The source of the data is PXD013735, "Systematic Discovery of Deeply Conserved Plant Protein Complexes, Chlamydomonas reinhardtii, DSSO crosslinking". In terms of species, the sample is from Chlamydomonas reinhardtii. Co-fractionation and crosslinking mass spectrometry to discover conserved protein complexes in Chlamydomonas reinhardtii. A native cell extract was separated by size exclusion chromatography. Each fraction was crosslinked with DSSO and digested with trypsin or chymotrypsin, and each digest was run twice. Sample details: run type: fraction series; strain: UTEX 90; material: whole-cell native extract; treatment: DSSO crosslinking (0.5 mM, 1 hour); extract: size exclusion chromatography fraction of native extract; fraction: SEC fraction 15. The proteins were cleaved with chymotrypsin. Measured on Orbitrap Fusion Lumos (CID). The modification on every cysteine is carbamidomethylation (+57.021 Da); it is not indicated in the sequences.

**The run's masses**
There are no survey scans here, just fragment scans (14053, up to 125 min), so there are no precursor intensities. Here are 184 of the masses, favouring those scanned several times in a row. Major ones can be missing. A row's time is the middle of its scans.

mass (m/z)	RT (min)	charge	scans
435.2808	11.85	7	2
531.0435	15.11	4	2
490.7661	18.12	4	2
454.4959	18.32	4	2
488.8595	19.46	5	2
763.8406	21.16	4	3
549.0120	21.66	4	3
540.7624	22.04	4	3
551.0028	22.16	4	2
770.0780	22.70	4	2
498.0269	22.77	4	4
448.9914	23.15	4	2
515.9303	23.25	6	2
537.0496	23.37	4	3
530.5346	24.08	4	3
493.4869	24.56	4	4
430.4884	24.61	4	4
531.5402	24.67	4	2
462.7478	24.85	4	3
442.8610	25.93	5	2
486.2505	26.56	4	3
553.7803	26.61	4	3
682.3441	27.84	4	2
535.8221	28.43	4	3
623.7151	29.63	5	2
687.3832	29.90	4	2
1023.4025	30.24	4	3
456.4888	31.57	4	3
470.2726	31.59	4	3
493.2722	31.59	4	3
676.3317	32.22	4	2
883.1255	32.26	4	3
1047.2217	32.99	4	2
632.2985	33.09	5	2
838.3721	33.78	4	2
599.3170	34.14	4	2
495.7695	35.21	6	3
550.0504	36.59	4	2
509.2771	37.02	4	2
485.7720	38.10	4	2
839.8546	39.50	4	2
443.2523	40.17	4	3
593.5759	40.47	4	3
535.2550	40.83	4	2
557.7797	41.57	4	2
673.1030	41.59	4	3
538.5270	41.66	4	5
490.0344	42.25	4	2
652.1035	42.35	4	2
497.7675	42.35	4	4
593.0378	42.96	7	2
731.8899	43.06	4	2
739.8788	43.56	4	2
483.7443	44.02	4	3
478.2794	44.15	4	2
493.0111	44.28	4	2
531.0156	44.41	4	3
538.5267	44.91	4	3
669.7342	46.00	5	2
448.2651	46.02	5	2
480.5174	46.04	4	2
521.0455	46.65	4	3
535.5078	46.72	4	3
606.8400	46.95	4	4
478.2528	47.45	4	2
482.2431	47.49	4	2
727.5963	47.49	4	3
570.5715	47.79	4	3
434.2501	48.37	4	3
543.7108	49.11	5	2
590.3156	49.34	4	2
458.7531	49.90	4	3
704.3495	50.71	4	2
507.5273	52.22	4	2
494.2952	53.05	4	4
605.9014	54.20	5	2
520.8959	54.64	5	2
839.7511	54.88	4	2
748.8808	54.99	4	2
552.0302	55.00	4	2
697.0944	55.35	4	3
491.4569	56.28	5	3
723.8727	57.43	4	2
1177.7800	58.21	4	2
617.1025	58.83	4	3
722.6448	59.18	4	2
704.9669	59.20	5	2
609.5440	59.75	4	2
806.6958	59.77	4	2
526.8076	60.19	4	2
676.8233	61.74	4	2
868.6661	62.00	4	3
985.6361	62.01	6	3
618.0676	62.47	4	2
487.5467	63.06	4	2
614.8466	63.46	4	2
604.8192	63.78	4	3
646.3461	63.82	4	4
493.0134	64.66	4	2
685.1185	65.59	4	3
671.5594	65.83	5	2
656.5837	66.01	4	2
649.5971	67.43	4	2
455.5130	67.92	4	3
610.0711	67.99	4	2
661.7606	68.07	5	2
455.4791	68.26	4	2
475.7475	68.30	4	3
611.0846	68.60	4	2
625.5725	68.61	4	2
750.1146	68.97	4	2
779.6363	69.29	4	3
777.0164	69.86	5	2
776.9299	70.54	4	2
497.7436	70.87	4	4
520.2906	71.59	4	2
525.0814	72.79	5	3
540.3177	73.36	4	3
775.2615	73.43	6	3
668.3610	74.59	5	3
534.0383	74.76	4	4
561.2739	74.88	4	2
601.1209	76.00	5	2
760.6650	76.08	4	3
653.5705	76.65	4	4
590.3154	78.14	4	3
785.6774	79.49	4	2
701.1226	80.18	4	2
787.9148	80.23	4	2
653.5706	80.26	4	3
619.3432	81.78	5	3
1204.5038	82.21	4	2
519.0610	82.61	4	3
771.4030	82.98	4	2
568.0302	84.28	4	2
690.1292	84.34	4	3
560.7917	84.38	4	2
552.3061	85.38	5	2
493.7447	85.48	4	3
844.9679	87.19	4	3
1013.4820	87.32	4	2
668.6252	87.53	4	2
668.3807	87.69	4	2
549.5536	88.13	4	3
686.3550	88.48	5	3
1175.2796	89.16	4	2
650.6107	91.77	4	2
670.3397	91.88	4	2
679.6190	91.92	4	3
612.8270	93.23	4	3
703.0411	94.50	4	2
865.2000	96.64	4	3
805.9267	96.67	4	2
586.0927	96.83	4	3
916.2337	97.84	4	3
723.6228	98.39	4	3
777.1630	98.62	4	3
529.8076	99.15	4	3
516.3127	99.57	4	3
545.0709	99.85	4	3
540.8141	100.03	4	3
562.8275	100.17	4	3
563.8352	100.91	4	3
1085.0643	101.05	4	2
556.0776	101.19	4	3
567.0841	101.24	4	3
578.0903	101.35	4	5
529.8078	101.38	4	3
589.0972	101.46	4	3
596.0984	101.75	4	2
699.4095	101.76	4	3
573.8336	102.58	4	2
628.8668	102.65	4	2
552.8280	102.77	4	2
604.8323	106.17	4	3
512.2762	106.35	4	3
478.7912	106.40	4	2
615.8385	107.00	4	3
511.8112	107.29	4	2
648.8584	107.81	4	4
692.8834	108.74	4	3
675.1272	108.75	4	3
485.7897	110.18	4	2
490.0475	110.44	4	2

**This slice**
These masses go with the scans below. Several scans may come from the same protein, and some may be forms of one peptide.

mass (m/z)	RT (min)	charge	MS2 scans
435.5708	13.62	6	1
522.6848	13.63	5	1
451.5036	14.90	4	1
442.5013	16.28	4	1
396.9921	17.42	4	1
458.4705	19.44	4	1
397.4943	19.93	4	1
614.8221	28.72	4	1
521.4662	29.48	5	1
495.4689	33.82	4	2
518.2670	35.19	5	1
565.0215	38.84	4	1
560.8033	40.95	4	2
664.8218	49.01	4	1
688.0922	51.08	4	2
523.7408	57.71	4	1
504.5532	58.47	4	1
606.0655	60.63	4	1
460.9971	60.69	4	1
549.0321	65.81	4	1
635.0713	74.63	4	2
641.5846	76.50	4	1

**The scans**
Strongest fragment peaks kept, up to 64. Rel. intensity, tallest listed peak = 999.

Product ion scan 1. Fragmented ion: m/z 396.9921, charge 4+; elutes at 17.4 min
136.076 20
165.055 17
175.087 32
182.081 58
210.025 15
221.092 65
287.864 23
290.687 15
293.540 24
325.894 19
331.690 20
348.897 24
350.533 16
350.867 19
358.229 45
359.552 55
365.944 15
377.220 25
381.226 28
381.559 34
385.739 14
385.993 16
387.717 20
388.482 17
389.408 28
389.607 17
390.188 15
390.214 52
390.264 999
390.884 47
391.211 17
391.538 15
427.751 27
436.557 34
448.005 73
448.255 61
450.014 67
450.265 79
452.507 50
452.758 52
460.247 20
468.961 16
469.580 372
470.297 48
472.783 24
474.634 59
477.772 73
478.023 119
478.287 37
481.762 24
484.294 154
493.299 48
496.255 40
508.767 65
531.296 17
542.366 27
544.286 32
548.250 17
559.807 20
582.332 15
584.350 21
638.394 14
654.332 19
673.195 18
Fragment ions:
| m/z | ion |
|---|---|
| 182.08 | y1+ +Y |
| 496.26 | y3+ +WK |
| 293.54 | b7+++ |
| 325.89 | b8+++ +P |
| 638.39 | b10++ +NW |
| 136.08 | imm(Y) |
Ranking: {"KRVRKLPPNWKY": 0.90}
From: Small ribosomal subunit protein uS15 N-terminal domain-containing protein (CHLRE_07g331900v5, A8IGY1)

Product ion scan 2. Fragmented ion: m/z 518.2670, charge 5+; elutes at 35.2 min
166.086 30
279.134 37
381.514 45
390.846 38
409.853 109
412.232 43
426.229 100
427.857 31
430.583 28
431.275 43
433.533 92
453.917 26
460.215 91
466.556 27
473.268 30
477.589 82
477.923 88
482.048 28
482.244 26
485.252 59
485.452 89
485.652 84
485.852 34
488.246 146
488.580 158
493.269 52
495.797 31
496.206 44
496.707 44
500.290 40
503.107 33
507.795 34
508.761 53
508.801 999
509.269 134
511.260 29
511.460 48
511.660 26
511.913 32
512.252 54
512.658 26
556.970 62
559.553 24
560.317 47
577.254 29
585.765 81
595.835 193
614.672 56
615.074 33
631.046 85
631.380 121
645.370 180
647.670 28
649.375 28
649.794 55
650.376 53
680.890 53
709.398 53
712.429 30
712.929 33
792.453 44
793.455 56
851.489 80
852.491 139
Fragment ions:
| m/z | ion |
|---|---|
| 166.09 | y1+ +F |
| 431.28 | y7++ |
| 495.80 | y8++ +E |
| 560.32 | y9++ +E |
| 595.84 | y10++ +A |
| 645.37 | y11++ +V |
| 430.58 | y11+++ |
| 680.89 | y12++ +A |
| 709.40 | y13++ +G |
| 473.27 | y13+++ |
| 556.97 | y15+++ +NH |
| 460.22 | b7++ |
| 585.77 | b9++ +NH |
| 390.85 | b9+++ |
| 409.85 | b10+++ +G |
| 649.79 | b11++ +A |
| 433.53 | b11+++ |
| 466.56 | b12+++ +V |
| 577.25 | b9-NH3++ |
Ranking: {"MSIRCRDNHGAVAEEALRRAKF": 0.90}
From: Uncharacterized protein (CHLRE_09g388200v5, A8IZK3)

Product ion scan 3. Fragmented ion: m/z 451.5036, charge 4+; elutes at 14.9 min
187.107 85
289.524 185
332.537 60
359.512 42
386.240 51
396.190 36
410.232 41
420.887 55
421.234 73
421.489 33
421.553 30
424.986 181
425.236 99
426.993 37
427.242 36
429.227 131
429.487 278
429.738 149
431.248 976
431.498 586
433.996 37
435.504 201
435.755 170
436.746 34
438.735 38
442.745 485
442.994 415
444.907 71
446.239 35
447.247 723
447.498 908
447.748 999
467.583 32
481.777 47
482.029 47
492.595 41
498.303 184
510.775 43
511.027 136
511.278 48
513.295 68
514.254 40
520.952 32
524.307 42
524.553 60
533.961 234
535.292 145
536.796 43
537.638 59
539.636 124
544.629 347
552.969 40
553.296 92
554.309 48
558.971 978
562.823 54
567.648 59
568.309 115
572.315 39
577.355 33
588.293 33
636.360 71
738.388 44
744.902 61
Fragment ions:
| m/z | ion |
|---|---|
| 187.11 | y2+ +PA |
| 386.24 | y4+ +AK |
| 289.52 | y8+++ |
| 498.30 | y9++ +E |
| 332.54 | y9+++ |
| 562.82 | y10++ +E |
| 636.36 | y11++ +F |
| 738.39 | y13++ +GM(ox) |
| 492.60 | y13+++ |
| 535.29 | y14+++ +K |
| 558.97 | y15+++ +A |
| 744.90 | b13++ |
| 539.64 | b14+++ +K |
| 554.31 | y10-NH3++ |
| 396.19 | b7-NH3++ |
| 588.29 | b10-NH3++ |
| 435.50 | precursor-CH4SO++++ |
| 447.25 | precursor-NH3++++ |
| 435.76 | precursor-CH4SO++++ M+1 |
| 447.50 | precursor-NH3++++ M+1 |
| 447.75 | precursor-NH3++++ M+2 |
Ranking: {"KAKGM(ox)FEERVPKAKPA": 0.99}
From: Large ribosomal subunit protein uL15/eL18 domain-containing protein (CHLRE_14g612450v5, A0A2K3CXF2)

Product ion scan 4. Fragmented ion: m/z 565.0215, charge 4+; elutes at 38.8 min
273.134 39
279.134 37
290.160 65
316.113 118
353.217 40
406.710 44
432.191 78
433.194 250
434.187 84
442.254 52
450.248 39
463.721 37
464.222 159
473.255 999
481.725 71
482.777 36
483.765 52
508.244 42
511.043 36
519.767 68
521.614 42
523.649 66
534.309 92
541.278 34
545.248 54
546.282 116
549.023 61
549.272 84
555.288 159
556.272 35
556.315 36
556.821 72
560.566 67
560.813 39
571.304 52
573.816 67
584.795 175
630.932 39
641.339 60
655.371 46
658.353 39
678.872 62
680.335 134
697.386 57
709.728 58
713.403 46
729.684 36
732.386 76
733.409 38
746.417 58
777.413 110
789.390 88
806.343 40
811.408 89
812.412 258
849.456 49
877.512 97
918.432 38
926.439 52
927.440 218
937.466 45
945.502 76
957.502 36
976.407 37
Fragment ions:
| m/z | ion |
|---|---|
| 483.77 | y9++ |
| 541.28 | y10++ +D |
| 584.80 | y11++ +S |
| 641.34 | y12++ +L |
| 680.34 | y18+++ |
| 976.41 | b8+ |
| 545.25 | b9++ +L |
| 549.02 | precursor-CH4SO++++ |
| 549.27 | precursor-CH4SO++++ M+1 |
Ranking: {"AM(ox)VREEDELSDGSKTAVEKF": 0.90}
From: Sec-independent protein translocase protein TatC (CHLRE_03g145887v5, A0A2K3DVD4)

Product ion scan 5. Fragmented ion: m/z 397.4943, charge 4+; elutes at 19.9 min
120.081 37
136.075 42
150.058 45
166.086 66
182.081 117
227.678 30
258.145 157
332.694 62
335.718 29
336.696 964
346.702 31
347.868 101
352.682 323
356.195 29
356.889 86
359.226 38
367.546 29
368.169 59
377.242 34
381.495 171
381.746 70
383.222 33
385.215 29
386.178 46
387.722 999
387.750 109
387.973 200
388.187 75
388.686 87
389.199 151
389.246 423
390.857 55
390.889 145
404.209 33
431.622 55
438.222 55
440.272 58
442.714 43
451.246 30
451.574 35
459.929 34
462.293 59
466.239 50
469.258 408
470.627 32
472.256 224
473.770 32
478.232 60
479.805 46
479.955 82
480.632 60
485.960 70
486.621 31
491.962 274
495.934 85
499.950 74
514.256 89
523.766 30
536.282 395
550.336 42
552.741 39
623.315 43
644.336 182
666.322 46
Fragment ions:
| m/z | ion |
|---|---|
| 377.24 | y6++ |
| 462.29 | y8++ +AV |
| 431.62 | y11+++ +IKK |
| 480.63 | y12+++ +M(ox) |
| 536.28 | b4+ |
| 332.69 | b5++ +K |
| 440.27 | b11+++ |
| 485.96 | b12+++ +H |
| 381.50 | precursor-CH4SO++++ |
| 120.08 | imm(F) |
| 381.75 | precursor-CH4SO++++ M+1 |
Ranking: {"FM(ox)IKKAVSIRKHL": 0.90}
From: Small ribosomal subunit protein uS15 N-terminal domain-containing protein (CHLRE_07g331900v5, A8IGY1)

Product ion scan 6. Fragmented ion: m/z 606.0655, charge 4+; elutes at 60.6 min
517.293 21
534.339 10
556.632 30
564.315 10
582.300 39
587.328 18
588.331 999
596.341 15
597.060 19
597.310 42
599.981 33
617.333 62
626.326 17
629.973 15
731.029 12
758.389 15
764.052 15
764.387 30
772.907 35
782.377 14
Fragment ions:
| m/z | ion |
|---|---|
| 534.34 | y4+ |
| 629.97 | b20+++ |
| 731.03 | b22+++ +FR |
| 764.05 | b23+++ +V |
| 764.39 | b23+++ M+1 |
Ranking: {"KSSDLEVGVVRAGSEGGDGSFRVL": 0.60}
From: Proteasome subunit alpha type (CHLRE_17g705400v5, A8IRE2), if the peptide is right

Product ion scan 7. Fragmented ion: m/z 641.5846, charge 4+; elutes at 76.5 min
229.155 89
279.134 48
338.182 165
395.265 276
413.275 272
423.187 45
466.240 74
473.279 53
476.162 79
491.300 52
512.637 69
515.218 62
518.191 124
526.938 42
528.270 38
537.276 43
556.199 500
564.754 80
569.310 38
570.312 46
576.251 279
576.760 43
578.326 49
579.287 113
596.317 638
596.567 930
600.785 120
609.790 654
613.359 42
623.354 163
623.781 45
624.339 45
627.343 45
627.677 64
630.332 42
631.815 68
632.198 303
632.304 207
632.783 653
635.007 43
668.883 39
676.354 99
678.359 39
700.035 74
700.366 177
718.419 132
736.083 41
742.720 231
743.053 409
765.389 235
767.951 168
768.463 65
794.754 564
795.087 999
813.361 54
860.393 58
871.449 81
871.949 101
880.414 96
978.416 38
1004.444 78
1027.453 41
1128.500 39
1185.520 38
Fragment ions:
| m/z | ion |
|---|---|
| 338.18 | y2+ +RY |
| 466.24 | y3+ +Q |
| 537.28 | y4+ +A |
| 813.36 | y6+ +EM(ox) |
| 515.22 | y8++ +SE |
| 1128.50 | y9+ +V |
| 564.75 | y9++ |
| 668.88 | b13++ |
| 718.42 | b14++ +V |
| 767.95 | b15++ +V |
| 627.34 | b18+++ +SEE |
| 676.35 | b19+++ +M(ox) |
| 700.04 | b20+++ +A |
| 742.72 | b21+++ +Q |
| 794.75 | b22+++ +R |
| 627.68 | b18+++ M+1 |
| 700.37 | b20+++ M+1 |
| 743.05 | b21+++ M+1 |
| 795.09 | b22+++ M+1 |
Ranking: {"VRPKDLATIIGGDVVSEEM(ox)AQRY": 0.90}
From: Uncharacterized protein (CHLRE_06g280650v5, A8J209)

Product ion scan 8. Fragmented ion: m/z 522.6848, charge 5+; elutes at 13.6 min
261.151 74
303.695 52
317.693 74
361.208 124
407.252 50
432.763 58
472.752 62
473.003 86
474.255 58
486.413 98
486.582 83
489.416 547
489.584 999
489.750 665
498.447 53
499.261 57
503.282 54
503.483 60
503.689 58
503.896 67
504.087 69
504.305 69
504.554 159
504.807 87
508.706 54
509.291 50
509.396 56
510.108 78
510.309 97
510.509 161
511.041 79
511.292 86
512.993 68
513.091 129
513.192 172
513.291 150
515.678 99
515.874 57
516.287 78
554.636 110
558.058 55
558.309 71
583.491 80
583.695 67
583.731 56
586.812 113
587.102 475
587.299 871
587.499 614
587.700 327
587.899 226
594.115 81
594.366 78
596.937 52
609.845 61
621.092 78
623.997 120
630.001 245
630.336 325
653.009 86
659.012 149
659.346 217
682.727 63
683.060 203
Fragment ions:
| m/z | ion |
|---|---|
| 432.76 | y7++ |
| 503.28 | y12+++ |
| 554.64 | y14+++ +PG |
| 630.00 | y16+++ +PE |
| 659.01 | y17+++ +S |
| 407.25 | b3+ +RLH |
| 261.15 | b4++ +N |
| 317.69 | b5++ +L |
| 361.21 | b6++ +S |
| 474.26 | b8++ +PE |
| 630.34 | y16+++ M+1 |
| 659.35 | y17+++ M+1 |
Ranking: {"RLHNLSPEPGSRRDEKRKGRGY picked at isotope +1": 0.75}
From: Large ribosomal subunit protein uL15/eL18 domain-containing protein (CHLRE_14g612450v5, A0A2K3CXF2), if the peptide is right

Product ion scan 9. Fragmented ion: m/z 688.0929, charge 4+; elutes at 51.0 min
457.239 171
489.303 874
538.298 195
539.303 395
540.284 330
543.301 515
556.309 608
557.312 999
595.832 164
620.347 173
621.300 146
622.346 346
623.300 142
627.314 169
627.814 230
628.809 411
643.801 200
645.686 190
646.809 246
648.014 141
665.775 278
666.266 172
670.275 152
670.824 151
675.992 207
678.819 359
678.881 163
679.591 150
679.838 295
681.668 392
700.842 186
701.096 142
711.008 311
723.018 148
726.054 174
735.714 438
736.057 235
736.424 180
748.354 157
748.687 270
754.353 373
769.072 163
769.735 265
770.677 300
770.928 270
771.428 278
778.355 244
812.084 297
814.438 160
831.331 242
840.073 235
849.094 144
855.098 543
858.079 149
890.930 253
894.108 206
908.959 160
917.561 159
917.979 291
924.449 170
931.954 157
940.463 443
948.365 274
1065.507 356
Fragment ions:
| m/z | ion |
|---|---|
| 489.30 | y5+ |
| 620.35 | y6+ +M |
| 726.05 | y20+++ |
| 769.07 | y21+++ +E |
| 812.08 | y22+++ +E |
| 855.10 | y23+++ +E |
| 1065.51 | b19++ |
| 754.35 | b20+++ +M |
Ranking: {"ADEEEIEEEVKKKSTTPDAMGAKTL": 0.90}
From: proline--tRNA ligase (CHLRE_10g429100v5, A0A2K3D9Q8)

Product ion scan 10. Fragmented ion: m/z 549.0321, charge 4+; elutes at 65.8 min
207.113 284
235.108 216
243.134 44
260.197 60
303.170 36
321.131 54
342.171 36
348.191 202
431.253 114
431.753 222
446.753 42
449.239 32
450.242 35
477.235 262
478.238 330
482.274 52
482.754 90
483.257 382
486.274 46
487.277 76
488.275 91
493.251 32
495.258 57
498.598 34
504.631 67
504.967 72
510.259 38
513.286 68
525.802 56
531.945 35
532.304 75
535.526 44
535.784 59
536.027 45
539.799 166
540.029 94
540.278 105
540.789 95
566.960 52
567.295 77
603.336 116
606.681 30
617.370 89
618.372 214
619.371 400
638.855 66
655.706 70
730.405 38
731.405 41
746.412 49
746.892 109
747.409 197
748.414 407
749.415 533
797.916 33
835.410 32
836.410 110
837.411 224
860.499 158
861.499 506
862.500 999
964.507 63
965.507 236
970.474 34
Fragment ions:
| m/z | ion |
|---|---|
| 495.26 | y4+ |
| 446.75 | y8++ |
| 482.27 | y9++ +A |
| 603.34 | y11++ +LE |
| 638.86 | y12++ +A |
| 746.89 | y14++ +SE |
| 531.95 | y15+++ +T |
| 510.26 | b14+++ |
| 566.96 | b16+++ +VA |
| 342.17 | b6-H2O++ |
| 567.30 | b16+++ M+1 |
Ranking: {"EKENVTSEALEAARVAANKY": 0.90}
From: Uncharacterized protein (CHLRE_09g388200v5, A8IZK3)

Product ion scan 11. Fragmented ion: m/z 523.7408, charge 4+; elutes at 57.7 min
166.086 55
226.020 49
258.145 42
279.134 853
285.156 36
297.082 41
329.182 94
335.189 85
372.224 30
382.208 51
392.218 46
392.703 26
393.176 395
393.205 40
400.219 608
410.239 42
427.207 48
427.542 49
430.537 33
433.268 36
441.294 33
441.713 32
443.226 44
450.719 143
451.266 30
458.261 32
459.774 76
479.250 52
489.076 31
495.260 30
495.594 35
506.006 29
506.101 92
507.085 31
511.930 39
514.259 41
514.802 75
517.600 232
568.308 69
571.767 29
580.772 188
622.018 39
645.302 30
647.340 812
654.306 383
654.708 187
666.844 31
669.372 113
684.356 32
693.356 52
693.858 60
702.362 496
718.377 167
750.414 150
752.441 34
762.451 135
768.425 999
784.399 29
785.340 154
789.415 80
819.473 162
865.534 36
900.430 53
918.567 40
Fragment ions:
| m/z | ion |
|---|---|
| 785.34 | y6+ |
| 393.18 | y6++ |
| 580.77 | b11++ |
| 654.31 | b12++ +F |
| 571.77 | b11-H2O++ |
| 645.30 | b12-H2O++ |
Ranking: {"DAGMKRADVDTFPCCVHL": 0.60}
From: Uncharacterized protein (CHLRE_09g388200v5, A8IZK3), if the peptide is right

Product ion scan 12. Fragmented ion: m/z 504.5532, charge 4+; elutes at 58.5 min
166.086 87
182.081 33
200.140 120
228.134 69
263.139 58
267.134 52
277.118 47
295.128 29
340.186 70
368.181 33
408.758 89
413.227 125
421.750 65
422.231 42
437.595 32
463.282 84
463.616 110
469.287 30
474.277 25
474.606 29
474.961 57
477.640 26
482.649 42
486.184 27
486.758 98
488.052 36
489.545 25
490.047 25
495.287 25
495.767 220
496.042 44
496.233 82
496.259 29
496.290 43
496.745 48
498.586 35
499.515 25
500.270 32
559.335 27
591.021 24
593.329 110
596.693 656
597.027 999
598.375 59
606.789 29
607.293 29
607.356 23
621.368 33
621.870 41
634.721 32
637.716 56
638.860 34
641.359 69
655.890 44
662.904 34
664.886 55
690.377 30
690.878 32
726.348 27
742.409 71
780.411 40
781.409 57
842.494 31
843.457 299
Fragment ions:
| m/z | ion |
|---|---|
| 166.09 | y1+ +F |
| 295.13 | y2+ +E |
| 593.33 | y5+ +GLK |
| 477.64 | y13+++ |
| 596.69 | y16+++ +LED |
| 228.13 | b2+ +NI |
| 474.96 | b13+++ |
| 277.12 | y2-H2O+ |
| 200.14 | a2+ |
| 597.03 | y16+++ M+1 |
Ranking: {"NILEDGKKKVVVVGLKEF": 0.90}
From: Kinesin-like protein (CHLRE_09g386700v5, A0A2K3DCE9)

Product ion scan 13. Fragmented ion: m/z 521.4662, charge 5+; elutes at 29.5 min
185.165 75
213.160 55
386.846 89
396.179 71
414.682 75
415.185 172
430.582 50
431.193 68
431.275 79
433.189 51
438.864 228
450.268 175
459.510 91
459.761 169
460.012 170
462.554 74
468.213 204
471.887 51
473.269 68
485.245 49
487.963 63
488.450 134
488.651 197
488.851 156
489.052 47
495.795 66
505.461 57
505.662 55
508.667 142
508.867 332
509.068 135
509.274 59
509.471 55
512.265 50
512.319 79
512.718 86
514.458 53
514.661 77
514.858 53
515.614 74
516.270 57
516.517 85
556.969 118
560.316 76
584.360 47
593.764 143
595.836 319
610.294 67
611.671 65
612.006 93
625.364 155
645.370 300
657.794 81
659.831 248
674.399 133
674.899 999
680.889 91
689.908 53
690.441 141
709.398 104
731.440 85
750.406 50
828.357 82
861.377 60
Against scan 2, the neutral mass is about 16.00 Da heavier. Recurring here: that scan's y9++, y10++, y11++, y11+++, y12++, y13++, y13+++ and y15+++. Shifted by that mass, divided by the ion's charge: scan 2's b7++ to 468.21, b9++ to 593.76, b9+++ to 396.18, b10+++ to 415.19, b11++ to 657.79.
Fragment ions:
| m/z | ion |
|---|---|
| 431.28 | y7++ |
| 495.80 | y8++ +E |
| 560.32 | y9++ +E |
| 595.84 | y10++ +A |
| 645.37 | y11++ +V |
| 430.58 | y11+++ |
| 680.89 | y12++ +A |
| 709.40 | y13++ +G |
| 473.27 | y13+++ |
| 556.97 | y15+++ +NH |
| 468.21 | b7++ |
| 593.76 | b9++ +NH |
| 396.18 | b9+++ |
| 415.19 | b10+++ +G |
| 657.79 | b11++ +A |
| 438.86 | b11+++ |
| 471.89 | b12+++ +V |
| 508.67 | precursor-CH4SO^5 |
| 508.87 | precursor-CH4SO^5 M+1 |
| 509.07 | precursor-CH4SO^5 M+2 |
Ranking: {"M(ox)SIRCRDNHGAVAEEALRRAKF": 0.90}
From: Uncharacterized protein (CHLRE_09g388200v5, A8IZK3)

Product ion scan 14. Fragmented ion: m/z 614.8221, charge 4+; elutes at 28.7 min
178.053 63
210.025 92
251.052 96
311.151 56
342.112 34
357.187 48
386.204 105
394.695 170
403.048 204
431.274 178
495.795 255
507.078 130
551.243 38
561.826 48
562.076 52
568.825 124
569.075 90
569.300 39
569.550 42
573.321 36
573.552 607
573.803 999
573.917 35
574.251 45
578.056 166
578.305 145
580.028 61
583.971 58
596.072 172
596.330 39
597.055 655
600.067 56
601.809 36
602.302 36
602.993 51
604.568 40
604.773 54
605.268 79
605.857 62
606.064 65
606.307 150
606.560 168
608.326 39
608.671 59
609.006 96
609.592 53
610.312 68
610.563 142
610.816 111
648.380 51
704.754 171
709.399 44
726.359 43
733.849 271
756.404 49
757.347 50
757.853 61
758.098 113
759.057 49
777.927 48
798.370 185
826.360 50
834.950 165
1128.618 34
Relative to scan 2, the neutral mass is about 131.04 Da lighter. Shared peaks include scan 2's y7++, y8++ and y13++. Moved by the same mass, divided by the ion's charge: scan 2's b7++ to 394.70 (b6++ here).
Fragment ions:
| m/z | ion |
|---|---|
| 431.27 | y7++ |
| 495.80 | y8++ +E |
| 709.40 | y13++ |
| 777.93 | y14++ +H |
| 834.95 | y15++ +N |
| 394.70 | b6++ |
| 733.85 | b13++ |
| 798.37 | b14++ +E |
| 610.56 | precursor-NH3++++ |
| 610.82 | precursor-NH3++++ M+1 |
Ranking: {"SIRCRDNHGAVAEEALRRAKF": 0.90}
From: Uncharacterized protein (CHLRE_09g388200v5, A8IZK3)

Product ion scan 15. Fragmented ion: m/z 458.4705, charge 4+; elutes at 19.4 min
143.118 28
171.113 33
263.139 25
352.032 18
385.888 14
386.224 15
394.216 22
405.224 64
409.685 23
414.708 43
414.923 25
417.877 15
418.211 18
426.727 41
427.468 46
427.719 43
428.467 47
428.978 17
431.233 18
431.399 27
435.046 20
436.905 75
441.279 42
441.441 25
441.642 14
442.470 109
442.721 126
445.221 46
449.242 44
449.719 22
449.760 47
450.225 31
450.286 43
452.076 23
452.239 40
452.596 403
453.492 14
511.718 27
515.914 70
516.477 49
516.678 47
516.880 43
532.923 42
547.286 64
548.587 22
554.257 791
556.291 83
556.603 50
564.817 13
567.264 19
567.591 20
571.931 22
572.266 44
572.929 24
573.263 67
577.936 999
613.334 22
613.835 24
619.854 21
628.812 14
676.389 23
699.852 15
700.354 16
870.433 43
Fragment ions:
| m/z | ion |
|---|---|
| 405.22 | y6++ |
| 628.81 | y10++ |
| 699.85 | y12++ +AA |
| 515.91 | y13+++ +M(ox) |
| 554.26 | y14+++ +D |
| 577.94 | y15+++ +A |
| 171.11 | b2+ +VA |
| 511.72 | b10++ |
| 567.26 | b15+++ |
| 143.12 | a2+ |
| 442.47 | precursor-CH4SO++++ |
| 418.21 | int M(ox)AAK |
| 442.72 | precursor-CH4SO++++ M+1 |
| 700.35 | y12++ M+1 |
Ranking: {"VADM(ox)AAKGM(ox)DYEKEKL": 0.90}
From: Large ribosomal subunit protein uL15/eL18 domain-containing protein (CHLRE_14g612450v5, A0A2K3CXF2)

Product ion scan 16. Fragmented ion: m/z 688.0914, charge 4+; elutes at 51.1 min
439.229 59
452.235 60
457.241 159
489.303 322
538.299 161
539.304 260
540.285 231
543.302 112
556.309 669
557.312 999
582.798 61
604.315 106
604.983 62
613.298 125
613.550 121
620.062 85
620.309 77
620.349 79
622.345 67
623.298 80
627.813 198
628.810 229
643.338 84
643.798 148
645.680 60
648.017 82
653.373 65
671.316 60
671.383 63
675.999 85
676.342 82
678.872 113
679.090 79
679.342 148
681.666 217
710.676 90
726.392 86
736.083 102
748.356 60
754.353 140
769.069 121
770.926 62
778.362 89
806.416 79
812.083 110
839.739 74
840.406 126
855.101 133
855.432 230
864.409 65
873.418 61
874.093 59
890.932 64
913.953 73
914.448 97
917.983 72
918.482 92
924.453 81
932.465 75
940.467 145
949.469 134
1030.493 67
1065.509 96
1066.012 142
The same precursor as scan 9 and at about the same time. The peaks in common include scan 9's b19++, b20+++, y5+, y6+, y21+++, y22+++ and y23+++.
Fragment ions:
| m/z | ion |
|---|---|
| 489.30 | y5+ |
| 620.35 | y6+ +M |
| 806.42 | y8+ +DA |
| 452.24 | y9++ +P |
| 769.07 | y21+++ |
| 812.08 | y22+++ +E |
| 855.10 | y23+++ +E |
| 873.42 | b15++ |
| 1065.51 | b19++ |
| 710.68 | b19+++ |
| 754.35 | b20+++ +M |
| 839.74 | b23+++ +GAK |
| 864.41 | b15-H2O++ |
| 855.43 | y23+++ M+1 |
| 1066.01 | b19++ M+1 |
Ranking: {"ADEEEIEEEVKKKSTTPDAMGAKTL": 0.90}
From: proline--tRNA ligase (CHLRE_10g429100v5, A0A2K3D9Q8)

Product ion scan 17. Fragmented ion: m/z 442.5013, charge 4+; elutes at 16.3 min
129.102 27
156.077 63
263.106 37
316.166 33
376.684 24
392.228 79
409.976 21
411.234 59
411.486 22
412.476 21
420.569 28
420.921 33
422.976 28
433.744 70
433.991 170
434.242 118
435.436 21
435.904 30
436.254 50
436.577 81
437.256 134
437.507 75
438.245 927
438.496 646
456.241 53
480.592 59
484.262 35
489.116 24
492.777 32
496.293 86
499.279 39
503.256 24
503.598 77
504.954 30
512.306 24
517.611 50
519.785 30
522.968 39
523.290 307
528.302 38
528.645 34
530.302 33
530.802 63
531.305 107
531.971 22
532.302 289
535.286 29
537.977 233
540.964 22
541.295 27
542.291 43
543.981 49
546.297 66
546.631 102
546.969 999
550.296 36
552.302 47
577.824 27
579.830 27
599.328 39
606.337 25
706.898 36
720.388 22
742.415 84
Fragment ions:
| m/z | ion |
|---|---|
| 156.08 | y1+ +H |
| 599.33 | y5+ |
| 392.23 | y7++ +AL |
| 720.39 | y12++ |
| 480.59 | y12+++ |
| 523.29 | y13+++ +K |
| 546.97 | y14+++ +A |
| 492.78 | b8++ |
| 504.95 | b13+++ |
| 537.98 | b14+++ +V |
| 484.26 | b8-NH3++ |
| 519.79 | b9-NH3++ |
| 438.25 | precursor-NH3++++ |
| 438.50 | precursor-NH3++++ M+1 |
Ranking: {"KAKLREEEALSRTVH": 0.99}
From: Kinesin-like protein (CHLRE_09g386700v5, A0A2K3DCE9)

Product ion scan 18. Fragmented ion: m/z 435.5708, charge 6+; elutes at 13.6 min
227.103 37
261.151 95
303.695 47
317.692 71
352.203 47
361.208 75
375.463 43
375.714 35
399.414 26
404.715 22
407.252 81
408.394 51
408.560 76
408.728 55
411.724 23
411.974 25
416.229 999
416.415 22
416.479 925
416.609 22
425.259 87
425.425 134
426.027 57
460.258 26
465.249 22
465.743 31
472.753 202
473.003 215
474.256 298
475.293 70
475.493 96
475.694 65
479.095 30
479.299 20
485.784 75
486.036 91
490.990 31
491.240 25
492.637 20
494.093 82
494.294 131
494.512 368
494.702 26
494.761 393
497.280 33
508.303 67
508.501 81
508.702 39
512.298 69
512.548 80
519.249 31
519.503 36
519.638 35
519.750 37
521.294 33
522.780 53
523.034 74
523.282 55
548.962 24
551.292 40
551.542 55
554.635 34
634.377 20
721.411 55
Fragment ions:
| m/z | ion |
|---|---|
| 497.28 | y8++ |
| 554.64 | y14+++ |
| 407.25 | b3+ +RLH |
| 521.29 | b4+ +N |
| 261.15 | b4++ |
| 634.38 | b5+ +L |
| 317.69 | b5++ |
| 721.41 | b6+ +S |
| 361.21 | b6++ |
| 474.26 | b8++ +PE |
| 522.78 | b9++ +P |
| 551.29 | b10++ +G |
| 352.20 | b6-H2O++ |
| 465.25 | b8-H2O++ |
| 465.74 | b8-NH3++ |
| 523.28 | b9++ M+1 |
Ranking: {"RLHNLSPEPGSRRDEKRKGRGY": 0.90}
From: Large ribosomal subunit protein uL15/eL18 domain-containing protein (CHLRE_14g612450v5, A0A2K3CXF2)

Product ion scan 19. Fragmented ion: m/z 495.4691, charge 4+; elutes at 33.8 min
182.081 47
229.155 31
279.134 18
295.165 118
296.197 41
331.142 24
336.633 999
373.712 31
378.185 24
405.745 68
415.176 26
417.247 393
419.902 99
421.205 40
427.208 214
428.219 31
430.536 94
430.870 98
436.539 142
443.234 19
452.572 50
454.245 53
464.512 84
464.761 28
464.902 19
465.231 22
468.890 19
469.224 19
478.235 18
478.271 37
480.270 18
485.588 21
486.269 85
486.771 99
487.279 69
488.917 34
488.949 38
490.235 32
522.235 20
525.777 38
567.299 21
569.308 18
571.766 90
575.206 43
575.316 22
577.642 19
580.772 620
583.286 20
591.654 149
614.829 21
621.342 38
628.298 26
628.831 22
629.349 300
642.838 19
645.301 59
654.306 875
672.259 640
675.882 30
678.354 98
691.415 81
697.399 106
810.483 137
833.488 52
Fragment ions:
| m/z | ion |
|---|---|
| 415.18 | y3+ +CVH |
| 575.21 | y4+ +C |
| 672.26 | y5+ +P |
| 336.63 | y5++ |
| 580.77 | b11++ |
| 654.31 | b12++ +F |
| 436.54 | b12+++ |
| 468.89 | b13+++ +P |
| 522.24 | b14+++ +C |
| 571.77 | b11-H2O++ |
| 645.30 | b12-H2O++ |
| 487.28 | int MKRA |
| 469.22 | b13+++ M+1 |
Ranking: {"DAGMKRADVDTFPCCVH": 0.90}
From: Uncharacterized protein (CHLRE_09g388200v5, A8IZK3)

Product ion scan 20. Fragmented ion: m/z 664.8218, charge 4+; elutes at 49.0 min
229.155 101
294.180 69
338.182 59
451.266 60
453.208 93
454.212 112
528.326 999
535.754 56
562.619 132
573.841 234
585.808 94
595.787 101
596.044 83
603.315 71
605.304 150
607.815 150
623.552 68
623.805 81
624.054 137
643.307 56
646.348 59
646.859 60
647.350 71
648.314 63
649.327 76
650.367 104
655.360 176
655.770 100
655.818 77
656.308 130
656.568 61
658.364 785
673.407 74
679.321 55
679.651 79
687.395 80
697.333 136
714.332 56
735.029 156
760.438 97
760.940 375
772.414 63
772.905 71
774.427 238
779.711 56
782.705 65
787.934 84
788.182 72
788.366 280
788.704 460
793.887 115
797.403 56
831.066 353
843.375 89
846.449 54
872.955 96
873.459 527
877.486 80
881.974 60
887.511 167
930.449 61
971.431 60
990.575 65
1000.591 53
Fragment ions:
| m/z | ion |
|---|---|
| 294.18 | y2+ +KF |
| 454.21 | y3+ +C |
| 714.33 | y5+ +M(ox)I |
| 843.38 | y6+ +E |
| 971.43 | y7+ +Q |
| 535.75 | y8++ +V |
| 793.89 | b14++ |
| 562.62 | b15+++ +V |
| 605.30 | b16+++ +Q |
| 648.31 | b17+++ +E |
| 697.33 | b18+++ +M(ox) |
| 735.03 | b19+++ +I |
| 788.37 | b20+++ +C |
| 831.07 | b21+++ +K |
| 788.70 | b20+++ M+1 |
Ranking: {"KRSPPSWCKTTGAEVQEM(ox)ICKF": 0.90}
From: Small ribosomal subunit protein uS15 N-terminal domain-containing protein (CHLRE_07g331900v5, A8IGY1)

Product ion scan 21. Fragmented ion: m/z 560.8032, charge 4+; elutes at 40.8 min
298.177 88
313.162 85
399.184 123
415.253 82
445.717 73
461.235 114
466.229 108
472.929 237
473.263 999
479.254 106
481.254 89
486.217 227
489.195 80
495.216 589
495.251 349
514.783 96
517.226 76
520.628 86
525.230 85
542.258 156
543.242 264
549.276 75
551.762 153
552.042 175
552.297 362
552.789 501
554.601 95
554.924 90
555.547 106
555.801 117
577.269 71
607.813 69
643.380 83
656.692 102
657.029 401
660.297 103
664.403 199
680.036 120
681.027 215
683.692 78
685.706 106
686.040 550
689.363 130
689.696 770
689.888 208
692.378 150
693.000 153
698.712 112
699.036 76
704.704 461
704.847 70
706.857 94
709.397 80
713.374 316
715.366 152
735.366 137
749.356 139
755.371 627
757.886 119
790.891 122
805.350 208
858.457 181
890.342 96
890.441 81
Fragment ions:
| m/z | ion |
|---|---|
| 664.40 | y5+ |
| 555.80 | y9++ |
| 735.37 | y12++ +ETE |
| 681.03 | y18+++ |
| 704.70 | y19+++ +A |
| 643.38 | b7+ |
| 715.37 | b14++ |
| 692.38 | b19+++ |
| 790.89 | y13-NH3++ |
| 706.86 | b14-NH3++ |
Ranking: {"KATSVGVKETEANNFLEKKF": 0.90}
From: Proteasome subunit alpha type (CHLRE_17g705400v5, A8IRE2)

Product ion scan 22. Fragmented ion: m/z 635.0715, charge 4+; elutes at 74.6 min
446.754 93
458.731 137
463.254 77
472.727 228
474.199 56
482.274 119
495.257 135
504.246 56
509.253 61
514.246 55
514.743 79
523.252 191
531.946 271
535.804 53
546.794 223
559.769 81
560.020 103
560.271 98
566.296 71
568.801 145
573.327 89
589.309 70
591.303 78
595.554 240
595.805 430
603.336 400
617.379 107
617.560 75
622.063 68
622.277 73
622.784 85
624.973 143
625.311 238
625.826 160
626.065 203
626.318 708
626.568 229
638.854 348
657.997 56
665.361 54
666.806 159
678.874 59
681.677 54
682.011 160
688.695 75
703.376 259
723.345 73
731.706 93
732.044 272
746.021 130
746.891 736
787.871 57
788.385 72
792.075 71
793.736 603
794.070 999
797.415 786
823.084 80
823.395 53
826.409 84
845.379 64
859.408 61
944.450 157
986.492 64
Against scan 10, this peptide measures about 344.16 Da heavier. Recurring here: scan 10's y4+, y8++, y9++, y11++, y12++, y14++ and y15+++. Shifted by that mass, divided by the ion's charge: that scan's b14+++ to 624.97 (b17+++ here), b16+++ to 681.68 (b19+++ here).
Fragment ions:
| m/z | ion |
|---|---|
| 495.26 | y4+ |
| 566.30 | y5+ +A |
| 665.36 | y6+ +V |
| 446.75 | y8++ +AR |
| 482.27 | y9++ +A |
| 546.79 | y10++ +E |
| 603.34 | y11++ +L |
| 638.85 | y12++ +A |
| 703.38 | y13++ +E |
| 746.89 | y14++ +S |
| 797.42 | y15++ +T |
| 531.95 | y15+++ |
| 688.70 | y19+++ |
| 731.71 | y20+++ +E |
| 793.74 | y21+++ +W |
| 595.55 | y21++++ |
| 474.20 | b4+ |
| 845.38 | b7+ +KEN |
| 944.45 | b8+ +V |
| 472.73 | b8++ |
| 523.25 | b9++ +T |
| 666.81 | b12++ +SEA |
| 723.35 | b13++ +L |
| 787.87 | b14++ +E |
| 823.40 | b15++ +A |
| 624.97 | b17+++ +AR |
| 986.49 | b18++ +V |
| 658.00 | b18+++ |
| 681.68 | b19+++ +A |
| 514.25 | b9-H2O++ |
| 514.74 | b9-NH3++ |
| 622.28 | b11-H2O++ |
| 595.81 | y21++++ M+1 |
| 622.78 | b11-H2O++ M+1 |
| 625.31 | b17+++ M+1 |
| 794.07 | y21+++ M+1 |
Ranking: {"ASWEKENVTSEALEAARVAANKY": 0.99}
From: Uncharacterized protein (CHLRE_09g388200v5, A8IZK3)

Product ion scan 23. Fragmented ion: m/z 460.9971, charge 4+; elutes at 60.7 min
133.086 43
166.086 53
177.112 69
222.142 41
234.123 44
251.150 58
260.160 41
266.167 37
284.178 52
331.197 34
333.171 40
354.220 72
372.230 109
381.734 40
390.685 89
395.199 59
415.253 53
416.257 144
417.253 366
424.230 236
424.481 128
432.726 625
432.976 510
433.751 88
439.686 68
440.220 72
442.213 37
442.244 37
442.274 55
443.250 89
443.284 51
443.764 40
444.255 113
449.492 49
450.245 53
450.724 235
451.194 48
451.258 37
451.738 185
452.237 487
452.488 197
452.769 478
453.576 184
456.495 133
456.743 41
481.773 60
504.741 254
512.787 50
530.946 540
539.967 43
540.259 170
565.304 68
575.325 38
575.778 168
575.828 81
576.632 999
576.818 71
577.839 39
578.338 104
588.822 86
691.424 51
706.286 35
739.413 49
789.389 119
Fragment ions:
| m/z | ion |
|---|---|
| 166.09 | y1+ +F |
| 450.25 | y4+ +RAG |
| 578.34 | y5+ +K |
| 691.42 | y6+ +L |
| 381.73 | y7++ +A |
| 417.25 | y8++ +A |
| 481.77 | y9++ +E |
| 588.82 | y11++ +DV |
| 530.95 | y14+++ +REE |
| 576.63 | y15+++ +H |
| 432.73 | y15++++ |
| 251.15 | b2+ +LH |
| 333.17 | b5++ +REE |
| 390.69 | b6++ +D |
| 440.22 | b7++ +V |
| 504.74 | b8++ +E |
| 540.26 | b9++ +A |
| 575.78 | b10++ +A |
| 456.50 | precursor-H2O++++ |
| 456.74 | precursor-NH3++++ |
| 432.98 | y15++++ M+1 |
Ranking: {"LHREEDVEAALKRAGF": 0.99}
From: Magnesium-protoporphyrin IX methyltransferase C-terminal domain-containing protein (CHLRE_12g498550v5, A8JGJ6)

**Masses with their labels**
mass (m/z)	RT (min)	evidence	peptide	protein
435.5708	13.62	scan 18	RLHNLSPEPGSRRDEKRKGRGY	Large ribosomal subunit protein uL15/eL18 domain-containing protein (A0A2K3CXF2)
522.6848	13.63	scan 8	RLHNLSPEPGSRRDEKRKGRGY picked at isotope +1 (uncertain)	Large ribosomal subunit protein uL15/eL18 domain-containing protein (A0A2K3CXF2), if the peptide is right
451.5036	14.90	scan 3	KAKGM(ox)FEERVPKAKPA	Large ribosomal subunit protein uL15/eL18 domain-containing protein (A0A2K3CXF2)
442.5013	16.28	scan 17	KAKLREEEALSRTVH	Kinesin-like protein (A0A2K3DCE9)
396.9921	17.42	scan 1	KRVRKLPPNWKY	Small ribosomal subunit protein uS15 N-terminal domain-containing protein (A8IGY1)
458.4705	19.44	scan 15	VADM(ox)AAKGM(ox)DYEKEKL	Large ribosomal subunit protein uL15/eL18 domain-containing protein (A0A2K3CXF2)
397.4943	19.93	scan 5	FM(ox)IKKAVSIRKHL	Small ribosomal subunit protein uS15 N-terminal domain-containing protein (A8IGY1)
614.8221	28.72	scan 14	SIRCRDNHGAVAEEALRRAKF	Uncharacterized protein (A8IZK3)
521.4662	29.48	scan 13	M(ox)SIRCRDNHGAVAEEALRRAKF	Uncharacterized protein (A8IZK3)
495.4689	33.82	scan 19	DAGMKRADVDTFPCCVH	Uncharacterized protein (A8IZK3)
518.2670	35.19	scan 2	MSIRCRDNHGAVAEEALRRAKF	Uncharacterized protein (A8IZK3)
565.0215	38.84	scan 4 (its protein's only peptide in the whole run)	AM(ox)VREEDELSDGSKTAVEKF	Sec-independent protein translocase protein TatC (A0A2K3DVD4) (rests on one peptide)
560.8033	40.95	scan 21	KATSVGVKETEANNFLEKKF	Proteasome subunit alpha type (A8IRE2)
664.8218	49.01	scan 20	KRSPPSWCKTTGAEVQEM(ox)ICKF	Small ribosomal subunit protein uS15 N-terminal domain-containing protein (A8IGY1)
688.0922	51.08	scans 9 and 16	ADEEEIEEEVKKKSTTPDAMGAKTL	proline--tRNA ligase (A0A2K3D9Q8)
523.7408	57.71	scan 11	DAGMKRADVDTFPCCVHL (uncertain)	Uncharacterized protein (A8IZK3), if the peptide is right
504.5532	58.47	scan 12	NILEDGKKKVVVVGLKEF	Kinesin-like protein (A0A2K3DCE9)
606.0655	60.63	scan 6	KSSDLEVGVVRAGSEGGDGSFRVL (uncertain)	Proteasome subunit alpha type (A8IRE2), if the peptide is right
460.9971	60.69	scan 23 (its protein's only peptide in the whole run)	LHREEDVEAALKRAGF	Magnesium-protoporphyrin IX methyltransferase C-terminal domain-containing protein (A8JGJ6) (rests on one peptide)
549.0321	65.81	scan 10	EKENVTSEALEAARVAANKY	Uncharacterized protein (A8IZK3)
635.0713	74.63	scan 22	ASWEKENVTSEALEAARVAANKY	Uncharacterized protein (A8IZK3)
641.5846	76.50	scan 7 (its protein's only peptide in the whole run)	VRPKDLATIIGGDVVSEEM(ox)AQRY	Uncharacterized protein (A8J209) (rests on one peptide)

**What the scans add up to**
- Scans 1, 5 and 20: 3 peptides of Small ribosomal subunit protein uS15 N-terminal domain-containing protein (CHLRE_07g331900v5, A8IGY1). These scans cover residues 19-40, 90-102 and 130-141 of its 151 residues.
- Scans 2, 10, 13, 14, 19 and 22: 5 peptides of Uncharacterized protein (CHLRE_09g388200v5, A8IZK3). These scans cover residues 35-51, 53-75 and 136-157 of its 230 residues. Scan 11 may belong here too.
- Scans 3, 15 and 18: 3 peptides of Large ribosomal subunit protein uL15/eL18 domain-containing protein (CHLRE_14g612450v5, A0A2K3CXF2). These scans cover residues 33-54, 200-215 and 223-238 of its 246 residues. Scan 8 may belong here too.
- Scans 12 and 17: 2 peptides of Kinesin-like protein (CHLRE_09g386700v5, A0A2K3DCE9). These scans cover residues 277-294 and 629-643 of its 647 residues.